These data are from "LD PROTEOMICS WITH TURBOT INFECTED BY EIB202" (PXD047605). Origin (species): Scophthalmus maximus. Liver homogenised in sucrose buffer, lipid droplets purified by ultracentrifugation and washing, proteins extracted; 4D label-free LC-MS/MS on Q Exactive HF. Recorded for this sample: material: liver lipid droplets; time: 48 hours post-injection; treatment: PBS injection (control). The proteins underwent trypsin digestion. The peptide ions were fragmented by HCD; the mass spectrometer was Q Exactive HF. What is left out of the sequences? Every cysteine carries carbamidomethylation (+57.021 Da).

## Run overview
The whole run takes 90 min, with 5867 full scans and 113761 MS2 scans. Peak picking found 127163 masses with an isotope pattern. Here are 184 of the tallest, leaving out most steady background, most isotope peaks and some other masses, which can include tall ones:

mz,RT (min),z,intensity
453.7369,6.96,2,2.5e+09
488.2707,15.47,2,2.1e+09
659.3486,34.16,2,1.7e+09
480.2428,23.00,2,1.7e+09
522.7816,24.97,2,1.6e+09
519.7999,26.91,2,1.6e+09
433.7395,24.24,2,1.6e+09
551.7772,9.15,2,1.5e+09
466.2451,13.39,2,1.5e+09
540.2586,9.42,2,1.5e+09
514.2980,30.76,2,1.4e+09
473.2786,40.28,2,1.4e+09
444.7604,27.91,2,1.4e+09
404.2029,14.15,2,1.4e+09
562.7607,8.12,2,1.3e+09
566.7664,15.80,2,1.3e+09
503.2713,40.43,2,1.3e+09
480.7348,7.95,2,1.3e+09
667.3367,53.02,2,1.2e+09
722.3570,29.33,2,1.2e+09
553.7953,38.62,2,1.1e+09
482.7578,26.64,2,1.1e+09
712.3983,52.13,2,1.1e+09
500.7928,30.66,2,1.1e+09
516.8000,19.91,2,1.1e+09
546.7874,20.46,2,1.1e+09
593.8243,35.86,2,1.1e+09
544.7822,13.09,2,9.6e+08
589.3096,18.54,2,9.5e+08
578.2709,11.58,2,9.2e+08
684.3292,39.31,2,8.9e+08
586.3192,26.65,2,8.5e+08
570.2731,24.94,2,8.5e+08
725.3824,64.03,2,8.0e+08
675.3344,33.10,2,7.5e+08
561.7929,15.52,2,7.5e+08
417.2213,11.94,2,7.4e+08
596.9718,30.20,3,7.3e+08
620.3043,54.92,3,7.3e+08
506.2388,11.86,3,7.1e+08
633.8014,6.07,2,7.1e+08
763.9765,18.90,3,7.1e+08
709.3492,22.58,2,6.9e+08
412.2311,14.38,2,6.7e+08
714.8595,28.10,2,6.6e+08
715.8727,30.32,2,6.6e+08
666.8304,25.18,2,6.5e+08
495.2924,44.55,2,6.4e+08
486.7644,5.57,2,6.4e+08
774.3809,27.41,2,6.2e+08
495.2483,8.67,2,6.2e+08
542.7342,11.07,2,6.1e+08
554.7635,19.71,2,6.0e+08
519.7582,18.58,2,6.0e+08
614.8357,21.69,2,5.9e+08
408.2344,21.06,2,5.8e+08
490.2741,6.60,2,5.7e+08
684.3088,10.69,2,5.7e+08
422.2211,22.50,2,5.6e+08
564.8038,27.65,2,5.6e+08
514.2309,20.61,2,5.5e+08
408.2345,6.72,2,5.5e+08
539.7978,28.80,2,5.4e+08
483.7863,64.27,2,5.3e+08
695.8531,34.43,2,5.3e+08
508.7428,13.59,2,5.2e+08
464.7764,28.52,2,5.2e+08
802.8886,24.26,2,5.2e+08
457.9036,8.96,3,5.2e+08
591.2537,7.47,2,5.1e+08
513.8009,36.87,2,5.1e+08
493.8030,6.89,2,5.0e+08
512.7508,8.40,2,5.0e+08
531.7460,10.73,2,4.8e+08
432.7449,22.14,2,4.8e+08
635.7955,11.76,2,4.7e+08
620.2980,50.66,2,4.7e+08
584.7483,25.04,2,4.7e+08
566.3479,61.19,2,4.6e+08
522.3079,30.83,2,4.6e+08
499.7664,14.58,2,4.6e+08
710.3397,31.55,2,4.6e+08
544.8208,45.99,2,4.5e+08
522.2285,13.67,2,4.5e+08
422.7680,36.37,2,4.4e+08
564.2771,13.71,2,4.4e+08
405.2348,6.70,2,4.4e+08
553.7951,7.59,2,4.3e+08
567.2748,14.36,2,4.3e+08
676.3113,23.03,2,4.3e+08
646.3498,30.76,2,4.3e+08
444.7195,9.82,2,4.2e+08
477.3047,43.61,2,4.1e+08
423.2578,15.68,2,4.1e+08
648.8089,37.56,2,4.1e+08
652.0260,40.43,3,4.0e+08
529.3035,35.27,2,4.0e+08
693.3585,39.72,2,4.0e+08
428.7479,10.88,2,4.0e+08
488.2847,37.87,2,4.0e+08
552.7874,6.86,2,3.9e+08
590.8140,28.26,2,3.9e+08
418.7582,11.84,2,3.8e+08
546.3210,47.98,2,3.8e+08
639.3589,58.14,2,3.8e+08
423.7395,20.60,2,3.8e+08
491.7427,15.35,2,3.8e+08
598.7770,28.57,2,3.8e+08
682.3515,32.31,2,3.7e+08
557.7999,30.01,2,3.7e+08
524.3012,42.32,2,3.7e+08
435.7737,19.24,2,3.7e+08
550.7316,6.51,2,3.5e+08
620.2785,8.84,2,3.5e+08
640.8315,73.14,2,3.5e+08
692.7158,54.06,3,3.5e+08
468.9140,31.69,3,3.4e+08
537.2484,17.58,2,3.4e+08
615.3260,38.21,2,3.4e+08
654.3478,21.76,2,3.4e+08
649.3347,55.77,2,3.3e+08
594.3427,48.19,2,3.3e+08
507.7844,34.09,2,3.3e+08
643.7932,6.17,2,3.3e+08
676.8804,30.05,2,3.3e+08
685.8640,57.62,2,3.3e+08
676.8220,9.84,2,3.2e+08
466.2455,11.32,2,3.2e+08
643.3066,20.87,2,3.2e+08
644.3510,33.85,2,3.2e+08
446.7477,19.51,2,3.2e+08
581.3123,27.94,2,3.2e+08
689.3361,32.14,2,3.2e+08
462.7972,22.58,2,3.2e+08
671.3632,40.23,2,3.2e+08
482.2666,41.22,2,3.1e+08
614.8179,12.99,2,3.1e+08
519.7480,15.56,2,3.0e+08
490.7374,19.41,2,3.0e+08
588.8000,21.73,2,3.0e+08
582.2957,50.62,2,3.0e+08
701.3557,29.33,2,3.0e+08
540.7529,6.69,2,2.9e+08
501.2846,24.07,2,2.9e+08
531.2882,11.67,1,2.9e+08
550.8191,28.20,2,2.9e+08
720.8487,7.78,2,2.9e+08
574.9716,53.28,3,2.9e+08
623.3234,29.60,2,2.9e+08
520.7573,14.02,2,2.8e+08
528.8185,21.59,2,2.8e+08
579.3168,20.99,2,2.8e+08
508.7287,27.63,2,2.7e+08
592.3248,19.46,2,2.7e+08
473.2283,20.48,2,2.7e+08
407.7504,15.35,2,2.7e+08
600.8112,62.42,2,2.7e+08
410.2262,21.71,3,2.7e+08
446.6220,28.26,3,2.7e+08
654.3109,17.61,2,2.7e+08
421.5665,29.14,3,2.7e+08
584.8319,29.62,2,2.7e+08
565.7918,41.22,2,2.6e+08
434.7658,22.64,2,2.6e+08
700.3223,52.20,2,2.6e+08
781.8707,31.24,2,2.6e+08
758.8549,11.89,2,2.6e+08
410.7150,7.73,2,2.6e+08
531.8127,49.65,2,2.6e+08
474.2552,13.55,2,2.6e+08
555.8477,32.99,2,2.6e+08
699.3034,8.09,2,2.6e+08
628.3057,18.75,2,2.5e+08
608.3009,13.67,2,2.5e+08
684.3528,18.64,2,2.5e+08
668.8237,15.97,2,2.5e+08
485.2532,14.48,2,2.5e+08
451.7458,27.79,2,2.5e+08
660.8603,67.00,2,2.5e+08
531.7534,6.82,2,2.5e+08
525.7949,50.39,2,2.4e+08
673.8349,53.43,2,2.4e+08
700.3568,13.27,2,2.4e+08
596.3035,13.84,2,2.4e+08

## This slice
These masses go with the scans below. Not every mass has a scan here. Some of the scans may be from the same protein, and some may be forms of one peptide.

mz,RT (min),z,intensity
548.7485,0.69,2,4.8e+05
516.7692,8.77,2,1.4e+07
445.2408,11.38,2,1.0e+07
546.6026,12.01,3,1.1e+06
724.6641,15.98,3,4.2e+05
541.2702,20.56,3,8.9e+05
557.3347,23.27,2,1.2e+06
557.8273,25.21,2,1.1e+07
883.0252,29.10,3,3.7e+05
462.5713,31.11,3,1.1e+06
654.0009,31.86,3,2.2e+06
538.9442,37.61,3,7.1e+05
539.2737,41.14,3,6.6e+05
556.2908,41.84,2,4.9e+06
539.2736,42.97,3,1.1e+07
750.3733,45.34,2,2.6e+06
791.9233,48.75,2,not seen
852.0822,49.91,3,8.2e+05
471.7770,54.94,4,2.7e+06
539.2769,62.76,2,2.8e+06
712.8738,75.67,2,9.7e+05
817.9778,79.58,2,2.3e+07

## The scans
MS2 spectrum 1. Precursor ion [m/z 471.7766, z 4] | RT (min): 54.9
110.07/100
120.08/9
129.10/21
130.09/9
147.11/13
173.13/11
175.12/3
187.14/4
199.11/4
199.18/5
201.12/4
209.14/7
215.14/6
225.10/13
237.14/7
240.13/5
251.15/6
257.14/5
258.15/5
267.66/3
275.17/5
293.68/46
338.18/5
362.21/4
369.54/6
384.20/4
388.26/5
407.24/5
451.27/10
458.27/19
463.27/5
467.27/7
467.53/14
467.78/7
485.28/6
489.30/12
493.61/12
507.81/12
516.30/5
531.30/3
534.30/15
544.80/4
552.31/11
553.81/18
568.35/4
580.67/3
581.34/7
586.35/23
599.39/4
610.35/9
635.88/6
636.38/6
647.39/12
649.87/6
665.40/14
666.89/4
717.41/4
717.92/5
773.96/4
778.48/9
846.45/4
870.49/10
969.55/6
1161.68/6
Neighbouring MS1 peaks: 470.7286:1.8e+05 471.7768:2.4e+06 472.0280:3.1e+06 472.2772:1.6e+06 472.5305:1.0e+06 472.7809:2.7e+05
Identified fragments: 110.07 -> H immonium; 120.08 -> F immonium; 129.10 -> y1-H2O; 130.09 -> y1-NH3; 147.11 -> y1; 173.13 -> internal SL-CO; 187.14 -> internal LT-CO; 199.11 -> internal PT; 201.12 -> internal SL; 209.14 -> internal HV-CO; 215.14 -> internal LT; 225.10 -> b2; 237.14 -> internal HV; 251.15 -> internal LH; 258.15 -> y2-NH3; 267.66 -> b5-H2O^2+; 275.17 -> y2; 293.68 -> y5^2+; 338.18 -> b3; 362.21 -> y6^2+; 369.54 -> y9^3+; 384.20 -> internal HVF; 388.26 -> y3; 407.24 -> y10^3+; 451.27 -> b4; 458.27 -> b8^2+; 467.27 -> precursor-H2O^4+; 467.53 -> precursor-NH3^4+; 467.78 -> precursor-NH3^4+ iso1; 485.28 -> y8^2+; 489.30 -> y4; 507.81 -> b9^2+; 534.30 -> b5-H2O; 544.80 -> y9-H2O^2+; 552.31 -> b5; 553.81 -> y9^2+; 568.35 -> y5-H2O; 581.34 -> b10^2+; 586.35 -> y5; 610.35 -> y10^2+; 647.39 -> b6-H2O; 649.87 -> b11^2+; 665.40 -> b6; 666.89 -> y11^2+; 717.41 -> y12^2+; 717.92 -> y12^2+ iso1; 773.96 -> y13^2+; 778.48 -> b7; 870.49 -> y7; 969.55 -> y8; 1161.68 -> b10
Proposed peptides:
- HSLLTLLHVFHPTLQK (0.99)
From: a variant or close relative of NLR-C6 (A0A6B9VUH8)

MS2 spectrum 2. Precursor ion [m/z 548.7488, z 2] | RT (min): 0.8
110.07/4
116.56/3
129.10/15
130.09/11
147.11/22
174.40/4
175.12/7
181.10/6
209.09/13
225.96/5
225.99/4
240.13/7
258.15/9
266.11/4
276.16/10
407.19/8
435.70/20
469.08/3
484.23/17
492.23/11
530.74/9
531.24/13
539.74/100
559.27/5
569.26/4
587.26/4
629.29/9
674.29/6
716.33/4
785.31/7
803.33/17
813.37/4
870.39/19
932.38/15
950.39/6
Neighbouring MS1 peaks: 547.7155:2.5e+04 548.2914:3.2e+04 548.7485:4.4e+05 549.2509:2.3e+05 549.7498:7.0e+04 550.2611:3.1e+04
Identified fragments: 110.07 -> H immonium; 129.10 -> y1-H2O; 130.09 -> y1-NH3; 147.11 -> y1; 209.09 -> b2-H2O; 258.15 -> y2-H2O; 276.16 -> y2; 407.19 -> y7^2+; 435.70 -> y8^2+; 484.23 -> y9^2+; 492.23 -> y4; 539.74 -> precursor-H2O^2+; 587.26 -> b6-H2O; 629.29 -> y5; 674.29 -> b7-H2O; 716.33 -> y6; 803.33 -> b8-H2O; 813.37 -> y7; 870.39 -> y8; 932.38 -> b9-H2O; 950.39 -> b9
Proposed peptides:
- EPGPSHSEEK (0.99)
From: NLR-C6 (A0A6B9VUH8)

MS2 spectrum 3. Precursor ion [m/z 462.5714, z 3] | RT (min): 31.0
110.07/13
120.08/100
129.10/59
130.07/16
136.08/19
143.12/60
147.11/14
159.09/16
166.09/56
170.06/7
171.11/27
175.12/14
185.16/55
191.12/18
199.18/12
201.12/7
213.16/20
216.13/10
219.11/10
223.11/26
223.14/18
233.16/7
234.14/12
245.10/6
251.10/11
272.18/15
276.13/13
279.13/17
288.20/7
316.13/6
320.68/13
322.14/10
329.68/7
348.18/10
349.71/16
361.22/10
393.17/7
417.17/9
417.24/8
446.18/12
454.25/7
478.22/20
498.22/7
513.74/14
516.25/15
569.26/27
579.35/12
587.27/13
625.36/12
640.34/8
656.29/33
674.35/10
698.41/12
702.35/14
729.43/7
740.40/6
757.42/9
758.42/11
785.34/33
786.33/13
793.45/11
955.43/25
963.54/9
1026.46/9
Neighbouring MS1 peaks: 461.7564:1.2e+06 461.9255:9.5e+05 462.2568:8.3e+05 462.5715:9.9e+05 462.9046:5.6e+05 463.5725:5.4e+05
Identified fragments: 110.07 -> H immonium; 120.08 -> F immonium; 175.12 -> y1; 185.16 -> a2; 213.16 -> b2; 276.13 -> internal FAG; 393.17 -> y6^2+; 478.22 -> y8^2+; 513.74 -> y9^2+; 569.26 -> y4; 587.27 -> y10^2+; 656.29 -> y5; 785.34 -> y6; 955.43 -> y8; 1026.46 -> y9
Proposed peptides:
- VLFAGLESPHCR (0.99)
From: a variant or close relative of NLR-C6 (A0A6B9VUH8)

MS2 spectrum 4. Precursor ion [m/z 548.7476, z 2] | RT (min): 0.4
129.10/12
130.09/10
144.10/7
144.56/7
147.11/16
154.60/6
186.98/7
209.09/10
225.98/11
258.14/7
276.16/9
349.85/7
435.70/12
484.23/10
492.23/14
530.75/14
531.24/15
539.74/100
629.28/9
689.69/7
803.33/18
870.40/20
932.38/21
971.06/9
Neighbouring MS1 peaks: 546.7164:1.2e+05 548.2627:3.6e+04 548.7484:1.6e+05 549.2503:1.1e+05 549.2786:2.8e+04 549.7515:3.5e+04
Same precursor as scan 2 and at about the same time. Shared peaks include that scan's y1, y2, y4, y8, y8^2+ and y9^2+.
Identified fragments: 129.10 -> y1-H2O; 130.09 -> y1-NH3; 147.11 -> y1; 209.09 -> b2-H2O; 258.14 -> y2-H2O; 276.16 -> y2; 435.70 -> y8^2+; 484.23 -> y9^2+; 492.23 -> y4; 539.74 -> precursor-H2O^2+; 803.33 -> b8-H2O; 870.40 -> y8; 932.38 -> b9-H2O
Proposed peptides:
- EPGPSHSEEK (0.95)
From: NLR-C6 (A0A6B9VUH8)

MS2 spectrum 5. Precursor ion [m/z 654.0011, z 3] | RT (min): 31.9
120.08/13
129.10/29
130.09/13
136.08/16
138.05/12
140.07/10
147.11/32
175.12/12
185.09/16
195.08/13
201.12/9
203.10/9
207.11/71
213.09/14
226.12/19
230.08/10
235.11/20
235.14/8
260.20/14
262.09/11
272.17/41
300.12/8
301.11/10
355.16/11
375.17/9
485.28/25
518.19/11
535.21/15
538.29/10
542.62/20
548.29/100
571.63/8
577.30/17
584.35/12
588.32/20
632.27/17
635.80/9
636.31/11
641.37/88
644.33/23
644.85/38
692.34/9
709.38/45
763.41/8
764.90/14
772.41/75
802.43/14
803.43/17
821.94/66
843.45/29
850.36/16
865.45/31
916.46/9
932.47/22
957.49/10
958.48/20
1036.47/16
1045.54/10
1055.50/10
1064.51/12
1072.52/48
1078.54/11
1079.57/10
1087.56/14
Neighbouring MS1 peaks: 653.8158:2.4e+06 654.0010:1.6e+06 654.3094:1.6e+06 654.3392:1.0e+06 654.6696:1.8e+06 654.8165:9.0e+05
Identified fragments: 129.10 -> y1-H2O; 130.09 -> y1-NH3; 147.11 -> y1; 203.10 -> a2; 213.09 -> b2-H2O; 260.20 -> y2; 300.12 -> b3-H2O; 355.16 -> internal PQE; 548.29 -> y14^3+; 577.30 -> y15^3+; 588.32 -> y10^2+; 644.85 -> y11^2+; 709.38 -> y12^2+; 764.90 -> y13-NH3^2+; 821.94 -> y14^2+; 865.45 -> y15^2+
Proposed peptides:
- ETSPQELTESDRDVLLK (0.90)
From: a variant or close relative of NLR-C6 (A0A6B9VUH8)

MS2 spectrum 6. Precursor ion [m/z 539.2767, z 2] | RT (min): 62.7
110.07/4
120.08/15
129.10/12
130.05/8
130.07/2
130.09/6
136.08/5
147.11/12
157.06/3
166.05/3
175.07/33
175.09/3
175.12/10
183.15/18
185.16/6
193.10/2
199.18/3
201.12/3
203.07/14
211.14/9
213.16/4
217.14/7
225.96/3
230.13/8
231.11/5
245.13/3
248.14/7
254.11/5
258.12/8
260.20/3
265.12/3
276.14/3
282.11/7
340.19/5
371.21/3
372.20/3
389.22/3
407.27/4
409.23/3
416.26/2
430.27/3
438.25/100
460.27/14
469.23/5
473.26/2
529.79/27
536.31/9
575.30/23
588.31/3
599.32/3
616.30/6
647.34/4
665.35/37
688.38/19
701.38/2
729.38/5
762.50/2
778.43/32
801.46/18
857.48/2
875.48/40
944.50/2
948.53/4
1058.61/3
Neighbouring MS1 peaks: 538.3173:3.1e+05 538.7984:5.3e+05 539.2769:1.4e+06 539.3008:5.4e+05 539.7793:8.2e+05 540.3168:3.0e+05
Identified fragments: 120.08 -> F immonium; 129.10 -> y1-H2O; 130.09 -> y1-NH3; 147.11 -> y1; 175.07 -> a2; 183.15 -> internal PL-CO; 203.07 -> b2; 211.14 -> internal PL; 260.20 -> y2; 282.11 -> b3-H2O; 340.19 -> internal PLE; 407.27 -> y3; 438.25 -> y7^2+; 469.23 -> internal PLEE; 536.31 -> y4; 616.30 -> internal PLEEF; 647.34 -> y5-H2O; 665.35 -> y5; 729.38 -> internal PLEEFL; 778.43 -> y6; 857.48 -> y7-H2O; 875.48 -> y7; 944.50 -> y8-H2O
Proposed peptides:
- DSPLEEFLK (0.99)
From: a variant or close relative of NLR-C6 (A0A6B9VUH8)

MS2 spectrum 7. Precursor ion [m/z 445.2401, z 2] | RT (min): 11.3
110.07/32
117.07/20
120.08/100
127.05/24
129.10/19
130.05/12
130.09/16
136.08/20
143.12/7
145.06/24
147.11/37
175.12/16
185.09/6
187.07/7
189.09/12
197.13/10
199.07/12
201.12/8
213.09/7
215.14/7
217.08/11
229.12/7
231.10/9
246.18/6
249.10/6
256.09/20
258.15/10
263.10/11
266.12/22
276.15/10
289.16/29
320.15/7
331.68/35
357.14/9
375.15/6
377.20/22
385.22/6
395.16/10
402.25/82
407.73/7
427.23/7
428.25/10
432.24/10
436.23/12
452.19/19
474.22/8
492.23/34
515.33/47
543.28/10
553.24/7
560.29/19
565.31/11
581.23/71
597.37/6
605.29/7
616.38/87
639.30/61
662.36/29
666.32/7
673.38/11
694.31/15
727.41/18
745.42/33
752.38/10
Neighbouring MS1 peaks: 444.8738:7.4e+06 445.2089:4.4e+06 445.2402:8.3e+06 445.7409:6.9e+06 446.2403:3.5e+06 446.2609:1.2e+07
Identified fragments: 117.07 -> a2; 127.05 -> b2-H2O; 145.06 -> b2; 175.12 -> y1; 256.09 -> b3-H2O; 289.16 -> y2; 357.14 -> b4-H2O; 375.15 -> b4; 385.22 -> y3-NH3; 402.25 -> y3; 407.73 -> y7-H2O^2+; 436.23 -> precursor-H2O^2+; 515.33 -> y4; 616.38 -> y5; 727.41 -> y6-H2O; 745.42 -> y6
Proposed peptides:
- GSETLLNR (0.65)
- GSETILNR (0.30)
The sequence fits with Ile and with Leu.
From: NLR-C6 (A0A6B9VUH8)

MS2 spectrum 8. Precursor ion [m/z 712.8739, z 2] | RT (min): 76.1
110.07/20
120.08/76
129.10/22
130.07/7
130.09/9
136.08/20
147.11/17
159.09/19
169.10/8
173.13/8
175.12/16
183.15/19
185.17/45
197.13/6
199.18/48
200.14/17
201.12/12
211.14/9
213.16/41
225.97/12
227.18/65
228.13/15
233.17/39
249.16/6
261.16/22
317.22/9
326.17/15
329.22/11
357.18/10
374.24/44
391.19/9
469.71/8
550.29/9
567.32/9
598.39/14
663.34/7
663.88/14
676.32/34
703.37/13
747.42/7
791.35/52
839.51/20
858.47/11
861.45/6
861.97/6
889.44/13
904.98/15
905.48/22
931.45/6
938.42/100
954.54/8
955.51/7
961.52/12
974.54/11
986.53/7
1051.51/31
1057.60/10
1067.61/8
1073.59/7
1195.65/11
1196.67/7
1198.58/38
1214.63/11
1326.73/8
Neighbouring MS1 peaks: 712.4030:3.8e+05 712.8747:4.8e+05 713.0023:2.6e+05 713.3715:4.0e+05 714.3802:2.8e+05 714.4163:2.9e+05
Identified fragments: 120.08 -> F immonium; 175.12 -> y1; 199.18 -> a2; 227.18 -> b2; 233.17 -> internal LF-CO; 261.16 -> internal LF; 374.24 -> b3; 391.19 -> y3; 469.71 -> y8^2+; 676.32 -> y6; 791.35 -> y7; 938.42 -> y8; 1051.51 -> y9; 1198.58 -> y10
Proposed peptides:
- LLFIFDGLDESR (0.99)
From: NLR-C6 (A0A6B9VUH8)

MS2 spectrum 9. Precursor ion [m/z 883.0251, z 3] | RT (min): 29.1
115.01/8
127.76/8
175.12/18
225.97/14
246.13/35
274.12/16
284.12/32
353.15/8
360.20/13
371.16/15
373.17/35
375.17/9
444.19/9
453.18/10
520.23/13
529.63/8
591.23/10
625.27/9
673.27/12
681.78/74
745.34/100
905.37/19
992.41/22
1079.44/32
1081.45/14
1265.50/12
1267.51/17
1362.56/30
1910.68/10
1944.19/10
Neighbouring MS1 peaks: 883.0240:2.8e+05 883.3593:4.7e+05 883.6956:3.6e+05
Identified fragments: 175.12 -> y1; 246.13 -> a2; 274.12 -> b2; 284.12 -> internal PGE; 360.20 -> y3; 371.16 -> internal SPGE; 373.17 -> y6^2+; 375.17 -> b3; 444.19 -> b4-H2O; 520.23 -> y4; 625.27 -> b5; 673.27 -> y12-NH3^2+; 681.78 -> y12^2+; 745.34 -> y6; 905.37 -> y7; 992.41 -> y8; 1079.44 -> y9; 1265.50 -> y11; 1267.51 -> b11-H2O; 1362.56 -> y12
Proposed peptides:
- CITSYWDQSGSPGESSCPQCGQR (0.99)
From: NLR-C6 (A0A6B9VUH8)

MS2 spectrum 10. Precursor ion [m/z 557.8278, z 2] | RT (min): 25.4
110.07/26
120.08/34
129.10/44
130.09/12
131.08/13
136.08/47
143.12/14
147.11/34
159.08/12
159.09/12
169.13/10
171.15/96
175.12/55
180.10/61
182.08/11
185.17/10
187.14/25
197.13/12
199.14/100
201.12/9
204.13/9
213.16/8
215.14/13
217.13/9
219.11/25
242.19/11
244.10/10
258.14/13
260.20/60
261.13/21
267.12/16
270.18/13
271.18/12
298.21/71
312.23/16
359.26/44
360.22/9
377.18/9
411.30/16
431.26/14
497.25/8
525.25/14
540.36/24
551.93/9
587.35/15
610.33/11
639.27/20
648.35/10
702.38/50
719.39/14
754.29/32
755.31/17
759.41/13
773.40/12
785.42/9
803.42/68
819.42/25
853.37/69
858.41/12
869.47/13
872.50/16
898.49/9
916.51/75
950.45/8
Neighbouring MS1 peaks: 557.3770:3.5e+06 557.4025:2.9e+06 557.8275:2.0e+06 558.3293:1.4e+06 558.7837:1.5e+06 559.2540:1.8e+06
Identified fragments: 129.10 -> y1-H2O; 130.09 -> y1-NH3; 147.11 -> y1; 171.15 -> a2; 199.14 -> b2; 204.13 -> y2; 312.23 -> b3; 360.22 -> y4; 431.26 -> y5; 587.35 -> y7; 702.38 -> y8; 785.42 -> y9-H2O; 803.42 -> y9; 898.49 -> y10-H2O; 916.51 -> y10
Proposed peptides:
- VVLTN[Deamidated]GVAGVGK (0.99)
From: NLR-C6 (A0A6B9VUH8)

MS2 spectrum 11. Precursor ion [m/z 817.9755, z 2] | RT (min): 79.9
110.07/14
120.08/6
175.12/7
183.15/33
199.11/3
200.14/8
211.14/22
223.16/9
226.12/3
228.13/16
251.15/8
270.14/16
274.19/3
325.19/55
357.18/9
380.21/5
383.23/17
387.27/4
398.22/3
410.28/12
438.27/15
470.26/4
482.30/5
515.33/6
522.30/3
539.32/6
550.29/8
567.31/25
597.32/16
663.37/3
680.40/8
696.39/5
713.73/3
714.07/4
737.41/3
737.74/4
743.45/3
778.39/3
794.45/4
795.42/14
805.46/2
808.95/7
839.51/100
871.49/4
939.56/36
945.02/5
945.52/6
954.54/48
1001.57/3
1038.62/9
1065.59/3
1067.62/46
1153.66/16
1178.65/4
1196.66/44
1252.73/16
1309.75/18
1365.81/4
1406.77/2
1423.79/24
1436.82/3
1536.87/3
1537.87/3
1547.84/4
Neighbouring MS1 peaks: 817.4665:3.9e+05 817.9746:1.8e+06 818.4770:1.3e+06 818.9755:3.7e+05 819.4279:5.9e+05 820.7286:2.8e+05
Identified fragments: -
Proposed peptides: no confident match

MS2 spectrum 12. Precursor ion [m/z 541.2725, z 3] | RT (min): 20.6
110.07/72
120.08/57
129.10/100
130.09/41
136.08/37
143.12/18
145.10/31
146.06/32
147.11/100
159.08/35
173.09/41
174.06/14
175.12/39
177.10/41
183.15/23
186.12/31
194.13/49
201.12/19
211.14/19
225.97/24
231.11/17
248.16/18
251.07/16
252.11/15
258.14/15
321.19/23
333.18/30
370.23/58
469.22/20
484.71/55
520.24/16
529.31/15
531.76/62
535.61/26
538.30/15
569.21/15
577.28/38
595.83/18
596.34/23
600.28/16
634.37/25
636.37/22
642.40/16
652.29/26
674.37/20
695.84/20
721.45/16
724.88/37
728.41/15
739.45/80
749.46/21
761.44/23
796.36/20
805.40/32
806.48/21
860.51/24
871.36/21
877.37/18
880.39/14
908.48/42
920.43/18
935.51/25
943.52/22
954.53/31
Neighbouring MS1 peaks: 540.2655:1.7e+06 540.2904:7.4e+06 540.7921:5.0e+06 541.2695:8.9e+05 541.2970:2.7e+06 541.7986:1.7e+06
Identified fragments: 110.07 -> H immonium; 129.10 -> y1-H2O; 130.09 -> y1-NH3; 146.06 -> a1; 147.11 -> y1; 174.06 -> b1; 258.14 -> y2-H2O; 370.23 -> y6^2+; 529.31 -> y4; 569.21 -> b4; 595.83 -> y11^2+; 642.40 -> y5; 724.88 -> y13^2+; 739.45 -> y6; 954.53 -> y9
Proposed peptides:
- [Acetyl]-MEEHVGASPLRPEK (0.99)
From: NLR-C6 (A0A6B9VUH8)

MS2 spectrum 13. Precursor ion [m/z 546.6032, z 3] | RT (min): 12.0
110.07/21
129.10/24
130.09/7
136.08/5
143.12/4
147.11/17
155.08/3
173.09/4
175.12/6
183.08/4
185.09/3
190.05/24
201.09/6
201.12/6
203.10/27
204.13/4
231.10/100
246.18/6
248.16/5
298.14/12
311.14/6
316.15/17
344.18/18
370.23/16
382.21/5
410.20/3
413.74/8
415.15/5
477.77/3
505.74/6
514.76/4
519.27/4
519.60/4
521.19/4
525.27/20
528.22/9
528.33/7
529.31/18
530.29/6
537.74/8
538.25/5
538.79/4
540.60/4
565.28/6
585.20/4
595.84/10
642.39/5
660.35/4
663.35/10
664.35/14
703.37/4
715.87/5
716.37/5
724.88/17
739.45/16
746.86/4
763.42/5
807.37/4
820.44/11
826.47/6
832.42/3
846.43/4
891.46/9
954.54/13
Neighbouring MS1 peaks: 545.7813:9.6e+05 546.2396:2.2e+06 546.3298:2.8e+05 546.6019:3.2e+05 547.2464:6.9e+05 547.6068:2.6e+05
Relative to scan 12, this peptide measures about 15.99 Da heavier. Recurring here: that scan's y1, y4, y5, y6, y6^2+, y9, y11^2+ and y13^2+. Moved by the same mass: that scan's b1 to 190.05, b4 to 585.20.
Identified fragments: 110.07 -> H immonium; 129.10 -> y1-H2O; 130.09 -> y1-NH3; 147.11 -> y1; 190.05 -> b1; 370.23 -> y6^2+; 413.74 -> y7^2+; 477.77 -> y9^2+; 525.27 -> precursor-CH4SO^3+; 529.31 -> y4; 540.60 -> precursor-H2O^3+; 585.20 -> b4; 595.84 -> y11^2+; 642.39 -> y5; 660.35 -> y12^2+; 715.87 -> y13-H2O^2+; 716.37 -> y13-NH3^2+; 724.88 -> y13^2+; 739.45 -> y6; 826.47 -> y7; 954.54 -> y9
Proposed peptides:
- [Acetyl]-M[Oxidation]EEHVGASPLRPEK (0.99)
From: NLR-C6 (A0A6B9VUH8)

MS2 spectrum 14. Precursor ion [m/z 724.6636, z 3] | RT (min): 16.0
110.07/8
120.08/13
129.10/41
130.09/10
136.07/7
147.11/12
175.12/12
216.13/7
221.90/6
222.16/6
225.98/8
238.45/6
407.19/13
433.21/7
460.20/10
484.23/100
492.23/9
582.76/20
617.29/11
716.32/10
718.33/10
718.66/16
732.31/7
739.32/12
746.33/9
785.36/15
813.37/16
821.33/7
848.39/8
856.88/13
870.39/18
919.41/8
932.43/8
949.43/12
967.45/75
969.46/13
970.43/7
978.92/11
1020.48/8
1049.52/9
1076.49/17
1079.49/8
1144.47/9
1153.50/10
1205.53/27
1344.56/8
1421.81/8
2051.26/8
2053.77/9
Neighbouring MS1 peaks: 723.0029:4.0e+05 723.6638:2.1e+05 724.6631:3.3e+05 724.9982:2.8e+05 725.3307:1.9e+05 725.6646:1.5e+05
Relative to scan 2, this peptide measures about 1075.49 Da heavier. Recurring here: that scan's y1, y4, y6, y7, y7^2+, y8 and y9^2+.
Identified fragments: 110.07 -> H immonium; 120.08 -> F immonium; 129.10 -> y1-H2O; 130.09 -> y1-NH3; 147.11 -> y1; 216.13 -> b2; 407.19 -> y7^2+; 460.20 -> b4; 484.23 -> y9^2+; 492.23 -> y4; 617.29 -> internal PLDFSG; 716.32 -> y6; 718.66 -> precursor-H2O^3+; 785.36 -> b7; 813.37 -> y7; 848.39 -> y16-NH3^2+; 856.88 -> y16^2+; 870.39 -> y8; 932.43 -> b8; 949.43 -> y9-H2O; 967.45 -> y9; 970.43 -> y18-NH3^2+; 978.92 -> y18^2+; 1076.49 -> b10; 1153.50 -> y11; 1205.53 -> b11
Proposed peptides:
- SKDEPLDFSGEPGPSHSEEK (0.99)
From: a variant or close relative of NLR-C6 (A0A6B9VUH8)

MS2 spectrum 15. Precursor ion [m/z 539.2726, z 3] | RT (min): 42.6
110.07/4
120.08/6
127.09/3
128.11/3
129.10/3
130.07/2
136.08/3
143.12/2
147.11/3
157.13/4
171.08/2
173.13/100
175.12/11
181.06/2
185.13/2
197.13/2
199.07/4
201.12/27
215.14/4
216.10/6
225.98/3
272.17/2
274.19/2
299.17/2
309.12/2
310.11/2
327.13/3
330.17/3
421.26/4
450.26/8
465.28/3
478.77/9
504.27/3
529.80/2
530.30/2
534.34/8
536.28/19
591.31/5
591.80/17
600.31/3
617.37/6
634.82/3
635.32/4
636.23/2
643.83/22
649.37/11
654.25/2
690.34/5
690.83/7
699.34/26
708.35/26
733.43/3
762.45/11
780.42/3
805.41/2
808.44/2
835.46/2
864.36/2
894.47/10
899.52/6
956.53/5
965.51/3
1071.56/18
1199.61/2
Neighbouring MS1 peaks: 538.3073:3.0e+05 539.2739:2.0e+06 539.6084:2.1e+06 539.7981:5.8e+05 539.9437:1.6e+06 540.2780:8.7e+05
Identified fragments: 110.07 -> H immonium; 120.08 -> F immonium; 173.13 -> a2; 175.12 -> y1; 201.12 -> b2; 216.10 -> internal SQ; 274.19 -> y2; 310.11 -> internal N[Deamidated]GH; 330.17 -> b3; 421.26 -> y3; 450.26 -> y7^2+; 478.77 -> y8^2+; 534.34 -> y4; 536.28 -> y9^2+; 591.31 -> y10-H2O^2+; 591.80 -> y10-NH3^2+; 600.31 -> y10^2+; 634.82 -> y11-H2O^2+; 635.32 -> y11-H2O^2+ iso1; 643.83 -> y11^2+; 649.37 -> y5; 699.34 -> y12-H2O^2+; 708.35 -> y12^2+; 762.45 -> y6; 899.52 -> y7; 956.53 -> y8; 1071.56 -> y9; 1199.61 -> y10
Proposed peptides:
- SLESQN[Deamidated]GHLDLFVR (0.99)
From: a variant or close relative of NLR-C6 (A0A6B9VUH8)

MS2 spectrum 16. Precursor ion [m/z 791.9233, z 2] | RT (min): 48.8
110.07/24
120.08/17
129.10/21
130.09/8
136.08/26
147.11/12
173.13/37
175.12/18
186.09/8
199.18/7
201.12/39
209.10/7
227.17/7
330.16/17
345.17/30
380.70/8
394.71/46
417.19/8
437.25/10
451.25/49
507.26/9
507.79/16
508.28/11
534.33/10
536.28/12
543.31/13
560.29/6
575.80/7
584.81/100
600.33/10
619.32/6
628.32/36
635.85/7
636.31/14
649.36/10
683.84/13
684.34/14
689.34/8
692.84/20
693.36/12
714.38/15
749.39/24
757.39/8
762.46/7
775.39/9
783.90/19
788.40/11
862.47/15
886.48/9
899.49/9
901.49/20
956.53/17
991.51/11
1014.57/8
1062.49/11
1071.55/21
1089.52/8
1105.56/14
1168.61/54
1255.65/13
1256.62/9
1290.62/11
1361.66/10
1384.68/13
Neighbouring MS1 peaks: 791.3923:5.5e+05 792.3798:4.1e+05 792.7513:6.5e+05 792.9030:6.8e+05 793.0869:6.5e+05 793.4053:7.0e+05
Identified fragments: 110.07 -> H immonium; 120.08 -> F immonium; 173.13 -> a2; 175.12 -> y1; 201.12 -> b2; 534.33 -> y4; 575.80 -> y10-NH3^2+; 619.32 -> y11-NH3^2+; 649.36 -> y5; 684.34 -> b7; 762.46 -> y6; 899.49 -> y7; 956.53 -> y8
Proposed peptides:
- SLQSPNGHLDLFVR (0.99)
From: a variant or close relative of NLR-C6 (A0A6B9VUH8)

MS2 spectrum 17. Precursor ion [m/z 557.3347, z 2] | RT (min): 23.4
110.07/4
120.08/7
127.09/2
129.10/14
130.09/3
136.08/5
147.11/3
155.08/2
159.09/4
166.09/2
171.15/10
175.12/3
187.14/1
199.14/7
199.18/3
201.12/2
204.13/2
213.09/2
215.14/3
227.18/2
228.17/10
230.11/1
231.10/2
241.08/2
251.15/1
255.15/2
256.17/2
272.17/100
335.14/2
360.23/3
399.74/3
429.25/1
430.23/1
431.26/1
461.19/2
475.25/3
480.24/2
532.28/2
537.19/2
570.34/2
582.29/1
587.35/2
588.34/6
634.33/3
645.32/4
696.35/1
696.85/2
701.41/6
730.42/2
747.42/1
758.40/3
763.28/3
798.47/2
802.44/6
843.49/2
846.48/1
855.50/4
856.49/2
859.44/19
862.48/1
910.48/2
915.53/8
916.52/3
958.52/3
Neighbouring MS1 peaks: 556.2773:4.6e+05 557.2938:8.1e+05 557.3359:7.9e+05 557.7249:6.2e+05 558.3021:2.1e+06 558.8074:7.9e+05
Compared with scan 10, the neutral mass is about 0.99 Da lighter. The peaks in common include scan 10's b2, y1, y2, y4, y5 and y7. Moved by the same mass: scan 10's y9 to 802.44, y10 to 915.53.
Identified fragments: 129.10 -> y1-H2O; 130.09 -> y1-NH3; 147.11 -> y1; 171.15 -> a2; 199.14 -> b2; 204.13 -> y2; 360.23 -> y4; 431.26 -> y5; 587.35 -> y7; 802.44 -> y9; 915.53 -> y10
Proposed peptides:
- VVLTNGVAGVGK (0.99)
From: NLR-C6 (A0A6B9VUH8)

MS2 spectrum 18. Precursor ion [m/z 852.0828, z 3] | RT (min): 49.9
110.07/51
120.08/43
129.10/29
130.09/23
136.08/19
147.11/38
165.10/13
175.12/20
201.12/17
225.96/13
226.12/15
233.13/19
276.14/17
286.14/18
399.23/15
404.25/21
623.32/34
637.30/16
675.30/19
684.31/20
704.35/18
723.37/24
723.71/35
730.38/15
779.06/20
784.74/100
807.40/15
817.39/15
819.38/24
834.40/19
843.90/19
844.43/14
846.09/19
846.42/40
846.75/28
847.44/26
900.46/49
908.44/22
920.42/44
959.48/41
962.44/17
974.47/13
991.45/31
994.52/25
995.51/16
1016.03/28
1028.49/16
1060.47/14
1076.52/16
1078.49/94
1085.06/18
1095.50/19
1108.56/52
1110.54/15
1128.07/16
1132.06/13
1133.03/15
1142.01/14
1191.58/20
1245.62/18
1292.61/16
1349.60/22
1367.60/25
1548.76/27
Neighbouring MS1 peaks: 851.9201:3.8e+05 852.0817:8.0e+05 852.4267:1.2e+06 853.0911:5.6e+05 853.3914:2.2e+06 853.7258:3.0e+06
Identified fragments: 110.07 -> H immonium; 120.08 -> F immonium; 129.10 -> y1-H2O; 130.09 -> y1-NH3; 147.11 -> y1; 404.25 -> y4; 623.32 -> y11^2+; 637.30 -> b6; 730.38 -> y13^2+; 784.74 -> y21^3+; 844.43 -> y15^2+; 846.09 -> precursor-H2O^3+; 846.42 -> precursor-NH3^3+; 847.44 -> y8; 900.46 -> y16-NH3^2+; 959.48 -> y17^2+; 962.44 -> b9-H2O; 994.52 -> y9; 1016.03 -> y18^2+; 1095.50 -> b10; 1108.56 -> y10; 1128.07 -> y20^2+; 1245.62 -> y11
Proposed peptides:
- SDPSHLTELDLTHNFSLQDSAVK (0.99)
From: a variant or close relative of NLR-C6 (A0A6B9VUH8)

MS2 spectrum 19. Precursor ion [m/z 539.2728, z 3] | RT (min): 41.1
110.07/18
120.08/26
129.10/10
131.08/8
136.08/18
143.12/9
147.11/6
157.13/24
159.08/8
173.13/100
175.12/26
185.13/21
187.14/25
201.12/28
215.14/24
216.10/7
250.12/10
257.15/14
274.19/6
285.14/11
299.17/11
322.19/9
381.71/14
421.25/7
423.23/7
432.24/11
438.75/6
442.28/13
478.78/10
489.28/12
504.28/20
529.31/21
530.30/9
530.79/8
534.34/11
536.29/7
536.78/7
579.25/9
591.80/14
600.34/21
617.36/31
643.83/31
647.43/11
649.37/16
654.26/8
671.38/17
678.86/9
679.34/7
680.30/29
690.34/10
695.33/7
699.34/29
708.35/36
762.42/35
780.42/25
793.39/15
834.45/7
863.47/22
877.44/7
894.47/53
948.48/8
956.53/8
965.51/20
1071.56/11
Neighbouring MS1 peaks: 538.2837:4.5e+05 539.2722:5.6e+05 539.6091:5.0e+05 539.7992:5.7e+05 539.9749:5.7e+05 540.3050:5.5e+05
The same precursor as scan 15, but 2 min earlier. Recurring here: scan 15's y3, y4, y5, y8, y8^2+, y9, y11^2+ and y12^2+.
Identified fragments: 110.07 -> H immonium; 120.08 -> F immonium; 173.13 -> a2; 175.12 -> y1; 201.12 -> b2; 274.19 -> y2; 421.25 -> y3; 478.78 -> y8^2+; 534.34 -> y4; 591.80 -> y10-NH3^2+; 643.83 -> y11^2+; 649.37 -> y5; 699.34 -> y12-H2O^2+; 708.35 -> y12^2+; 956.53 -> y8; 1071.56 -> y9
Proposed peptides:
- SLESQN[Deamidated]GHLDLFVR (0.99)
From: a variant or close relative of NLR-C6 (A0A6B9VUH8)

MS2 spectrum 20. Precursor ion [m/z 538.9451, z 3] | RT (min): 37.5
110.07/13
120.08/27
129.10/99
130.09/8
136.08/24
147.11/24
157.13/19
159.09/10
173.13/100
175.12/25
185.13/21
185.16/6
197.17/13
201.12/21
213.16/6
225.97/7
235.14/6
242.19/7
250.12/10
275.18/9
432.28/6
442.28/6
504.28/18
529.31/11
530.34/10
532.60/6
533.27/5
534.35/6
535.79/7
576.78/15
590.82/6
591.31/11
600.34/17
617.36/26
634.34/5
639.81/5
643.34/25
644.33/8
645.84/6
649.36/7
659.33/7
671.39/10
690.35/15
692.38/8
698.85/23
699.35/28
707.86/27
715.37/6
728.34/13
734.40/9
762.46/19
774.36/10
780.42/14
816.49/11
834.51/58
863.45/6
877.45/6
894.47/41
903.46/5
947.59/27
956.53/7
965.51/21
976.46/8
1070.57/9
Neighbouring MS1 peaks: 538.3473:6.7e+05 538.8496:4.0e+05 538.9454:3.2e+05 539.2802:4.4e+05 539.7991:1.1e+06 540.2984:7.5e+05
Relative to scan 15, the neutral mass is about 0.98 Da lighter. Recurring here: that scan's b2, y1, y4, y5, y6 and y8. Moved by the same mass, divided by the ion's charge: that scan's y9 to 1070.57, y9^2+ to 535.79, y11^2+ to 643.34, y12^2+ to 707.86.
Identified fragments: 110.07 -> H immonium; 120.08 -> F immonium; 173.13 -> a2; 175.12 -> y1; 201.12 -> b2; 533.27 -> precursor-NH3^3+; 534.35 -> y4; 535.79 -> y9^2+; 590.82 -> y10-H2O^2+; 591.31 -> y10-NH3^2+; 634.34 -> y11-H2O^2+; 643.34 -> y11^2+; 649.36 -> y5; 698.85 -> y12-H2O^2+; 699.35 -> y12-NH3^2+; 707.86 -> y12^2+; 762.46 -> y6; 956.53 -> y8; 1070.57 -> y9
Proposed peptides:
- SLESQNGHLDLFVR (0.99)
From: a variant or close relative of NLR-C6 (A0A6B9VUH8)
Probable co-eluting peptide: LANYLETVR (2+), giving 185.13 -> b2; 504.28 -> y4; 617.36 -> y5; 780.42 -> y6; 894.47 -> y7; 965.51 -> y8

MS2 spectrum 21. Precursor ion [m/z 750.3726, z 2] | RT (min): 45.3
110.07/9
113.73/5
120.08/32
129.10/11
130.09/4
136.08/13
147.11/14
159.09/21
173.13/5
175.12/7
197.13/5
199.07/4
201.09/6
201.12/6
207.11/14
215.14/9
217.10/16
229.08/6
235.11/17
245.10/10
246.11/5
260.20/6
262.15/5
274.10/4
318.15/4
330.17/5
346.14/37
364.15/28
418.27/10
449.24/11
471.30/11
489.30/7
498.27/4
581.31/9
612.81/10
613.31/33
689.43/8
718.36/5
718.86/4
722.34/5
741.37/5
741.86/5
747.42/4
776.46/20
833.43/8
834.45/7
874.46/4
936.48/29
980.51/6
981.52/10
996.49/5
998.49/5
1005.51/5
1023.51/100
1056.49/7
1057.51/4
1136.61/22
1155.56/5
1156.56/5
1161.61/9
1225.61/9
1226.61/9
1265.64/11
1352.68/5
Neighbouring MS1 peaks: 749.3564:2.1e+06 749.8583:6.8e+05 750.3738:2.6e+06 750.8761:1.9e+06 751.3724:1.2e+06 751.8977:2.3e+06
Identified fragments: 120.08 -> F immonium; 129.10 -> y1-H2O; 130.09 -> y1-NH3; 147.11 -> y1; 173.13 -> internal IS-CO; 201.12 -> internal IS; 207.11 -> a2; 217.10 -> b2-H2O; 235.11 -> b2; 260.20 -> y2; 330.17 -> internal SEI; 346.14 -> b3-H2O; 364.15 -> b3; 418.27 -> y4; 471.30 -> y5-H2O; 489.30 -> y5; 689.43 -> y7; 741.37 -> precursor-H2O^2+; 741.86 -> precursor-NH3^2+; 776.46 -> y8; 936.48 -> y9; 1005.51 -> y10-H2O; 1023.51 -> y10; 1136.61 -> y11; 1265.64 -> y12; 1352.68 -> y13
Proposed peptides:
- FSEISCSSLASALK (0.99)
From: a variant or close relative of NLR-C6 (A0A6B9VUH8)

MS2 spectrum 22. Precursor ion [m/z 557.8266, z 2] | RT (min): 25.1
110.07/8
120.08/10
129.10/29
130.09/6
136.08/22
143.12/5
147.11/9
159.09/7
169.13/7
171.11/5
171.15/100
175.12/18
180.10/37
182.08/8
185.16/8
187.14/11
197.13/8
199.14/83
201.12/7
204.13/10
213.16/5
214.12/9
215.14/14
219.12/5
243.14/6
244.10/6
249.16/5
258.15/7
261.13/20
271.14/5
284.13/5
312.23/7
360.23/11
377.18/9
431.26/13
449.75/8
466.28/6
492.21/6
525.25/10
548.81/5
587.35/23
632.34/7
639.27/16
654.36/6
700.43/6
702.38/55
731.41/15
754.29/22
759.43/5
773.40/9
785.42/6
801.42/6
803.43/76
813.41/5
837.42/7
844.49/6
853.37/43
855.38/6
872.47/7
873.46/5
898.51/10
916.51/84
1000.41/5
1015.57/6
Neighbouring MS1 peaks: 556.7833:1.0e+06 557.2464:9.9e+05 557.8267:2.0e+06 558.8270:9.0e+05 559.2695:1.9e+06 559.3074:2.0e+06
Same precursor as scan 10 and at about the same time. Shared peaks include scan 10's y1, y2, y4, y5, y7, y8, y9 and y10.
Identified fragments: 129.10 -> y1-H2O; 130.09 -> y1-NH3; 143.12 -> internal VA-CO; 147.11 -> y1; 171.11 -> internal VA; 171.15 -> a2; 185.16 -> internal VL-CO; 187.14 -> internal LT-CO; 197.13 -> internal LT-H2O; 199.14 -> b2; 204.13 -> y2; 213.16 -> internal VL; 214.12 -> internal GVG; 215.14 -> internal LT; 312.23 -> b3; 360.23 -> y4; 431.26 -> y5; 449.75 -> y10-H2O^2+; 587.35 -> y7; 702.38 -> y8; 785.42 -> y9-H2O; 803.43 -> y9; 898.51 -> y10-H2O; 916.51 -> y10
Proposed peptides:
- VVLTN[Deamidated]GVAGVGK (0.99)
From: NLR-C6 (A0A6B9VUH8)

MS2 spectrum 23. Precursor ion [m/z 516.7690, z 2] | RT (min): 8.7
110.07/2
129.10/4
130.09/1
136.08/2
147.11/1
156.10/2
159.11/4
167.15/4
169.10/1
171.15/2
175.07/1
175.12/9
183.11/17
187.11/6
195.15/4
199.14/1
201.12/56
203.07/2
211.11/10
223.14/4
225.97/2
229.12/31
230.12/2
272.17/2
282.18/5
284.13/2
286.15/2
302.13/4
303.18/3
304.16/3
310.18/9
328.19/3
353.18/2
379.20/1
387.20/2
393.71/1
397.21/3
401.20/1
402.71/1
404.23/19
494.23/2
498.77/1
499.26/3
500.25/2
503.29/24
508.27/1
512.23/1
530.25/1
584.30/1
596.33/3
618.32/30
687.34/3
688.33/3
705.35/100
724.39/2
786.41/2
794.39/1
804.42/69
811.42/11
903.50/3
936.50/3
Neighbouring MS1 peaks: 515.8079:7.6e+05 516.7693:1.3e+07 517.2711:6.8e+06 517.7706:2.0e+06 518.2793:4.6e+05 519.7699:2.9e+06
Identified fragments: 159.11 -> internal VS-CO; 169.10 -> internal VS-H2O; 171.15 -> internal VV-CO; 175.07 -> internal SD-CO; 175.12 -> y1; 187.11 -> internal VS; 199.14 -> internal VV; 201.12 -> a2; 203.07 -> internal SD; 211.11 -> b2-H2O; 229.12 -> b2; 284.13 -> internal VSD-H2O; 286.15 -> y2-NH3; 302.13 -> internal VSD; 303.18 -> y2; 310.18 -> b3-H2O; 328.19 -> b3; 353.18 -> y6^2+; 387.20 -> y3-NH3; 393.71 -> y7-H2O^2+; 397.21 -> b4-H2O; 401.20 -> internal VVSD; 402.71 -> y7^2+; 404.23 -> y3; 503.29 -> y4; 512.23 -> b5-H2O; 530.25 -> b5; 618.32 -> y5; 687.34 -> y6-H2O; 688.33 -> y6-NH3; 705.35 -> y6; 786.41 -> y7-H2O; 804.42 -> y7
Proposed peptides:
- EVVSDVTQR (0.99)
From: NLR-C6 (A0A6B9VUH8)

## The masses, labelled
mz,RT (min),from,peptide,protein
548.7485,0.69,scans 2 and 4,EPGPSHSEEK,NLR-C6 (A0A6B9VUH8)
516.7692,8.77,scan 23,EVVSDVTQR,NLR-C6 (A0A6B9VUH8)
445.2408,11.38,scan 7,GSETLLNR (I or L uncertain),NLR-C6 (A0A6B9VUH8)
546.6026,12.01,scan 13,[Acetyl]-M[Oxidation]EEHVGASPLRPEK,NLR-C6 (A0A6B9VUH8)
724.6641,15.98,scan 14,SKDEPLDFSGEPGPSHSEEK,a variant or close relative of NLR-C6 (A0A6B9VUH8)
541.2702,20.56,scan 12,[Acetyl]-MEEHVGASPLRPEK,NLR-C6 (A0A6B9VUH8)
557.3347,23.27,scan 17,VVLTNGVAGVGK,NLR-C6 (A0A6B9VUH8)
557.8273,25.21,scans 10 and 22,VVLTN[Deamidated]GVAGVGK,NLR-C6 (A0A6B9VUH8)
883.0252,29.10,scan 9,CITSYWDQSGSPGESSCPQCGQR,NLR-C6 (A0A6B9VUH8)
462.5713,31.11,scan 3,VLFAGLESPHCR,a variant or close relative of NLR-C6 (A0A6B9VUH8)
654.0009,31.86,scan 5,ETSPQELTESDRDVLLK,a variant or close relative of NLR-C6 (A0A6B9VUH8)
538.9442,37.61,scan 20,SLESQNGHLDLFVR,a variant or close relative of NLR-C6 (A0A6B9VUH8)
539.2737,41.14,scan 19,SLESQN[Deamidated]GHLDLFVR,a variant or close relative of NLR-C6 (A0A6B9VUH8)
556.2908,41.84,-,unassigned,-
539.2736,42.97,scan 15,SLESQN[Deamidated]GHLDLFVR,a variant or close relative of NLR-C6 (A0A6B9VUH8)
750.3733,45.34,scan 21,FSEISCSSLASALK,a variant or close relative of NLR-C6 (A0A6B9VUH8)
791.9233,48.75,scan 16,SLQSPNGHLDLFVR,a variant or close relative of NLR-C6 (A0A6B9VUH8)
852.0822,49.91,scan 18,SDPSHLTELDLTHNFSLQDSAVK,a variant or close relative of NLR-C6 (A0A6B9VUH8)
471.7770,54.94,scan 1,HSLLTLLHVFHPTLQK,a variant or close relative of NLR-C6 (A0A6B9VUH8)
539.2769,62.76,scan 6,DSPLEEFLK,a variant or close relative of NLR-C6 (A0A6B9VUH8)
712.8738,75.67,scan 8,LLFIFDGLDESR,NLR-C6 (A0A6B9VUH8)
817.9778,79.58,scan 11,unassigned,-

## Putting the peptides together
- Scans 1, 2, 3, 4, 5, 6, 7, 8, 9, 10, 12, 13, 14, 15, 16, 17, 18, 19, 20, 21, 22 and 23: 16 peptides of NLR-C6 (A0A6B9VUH8) or of its close relatives.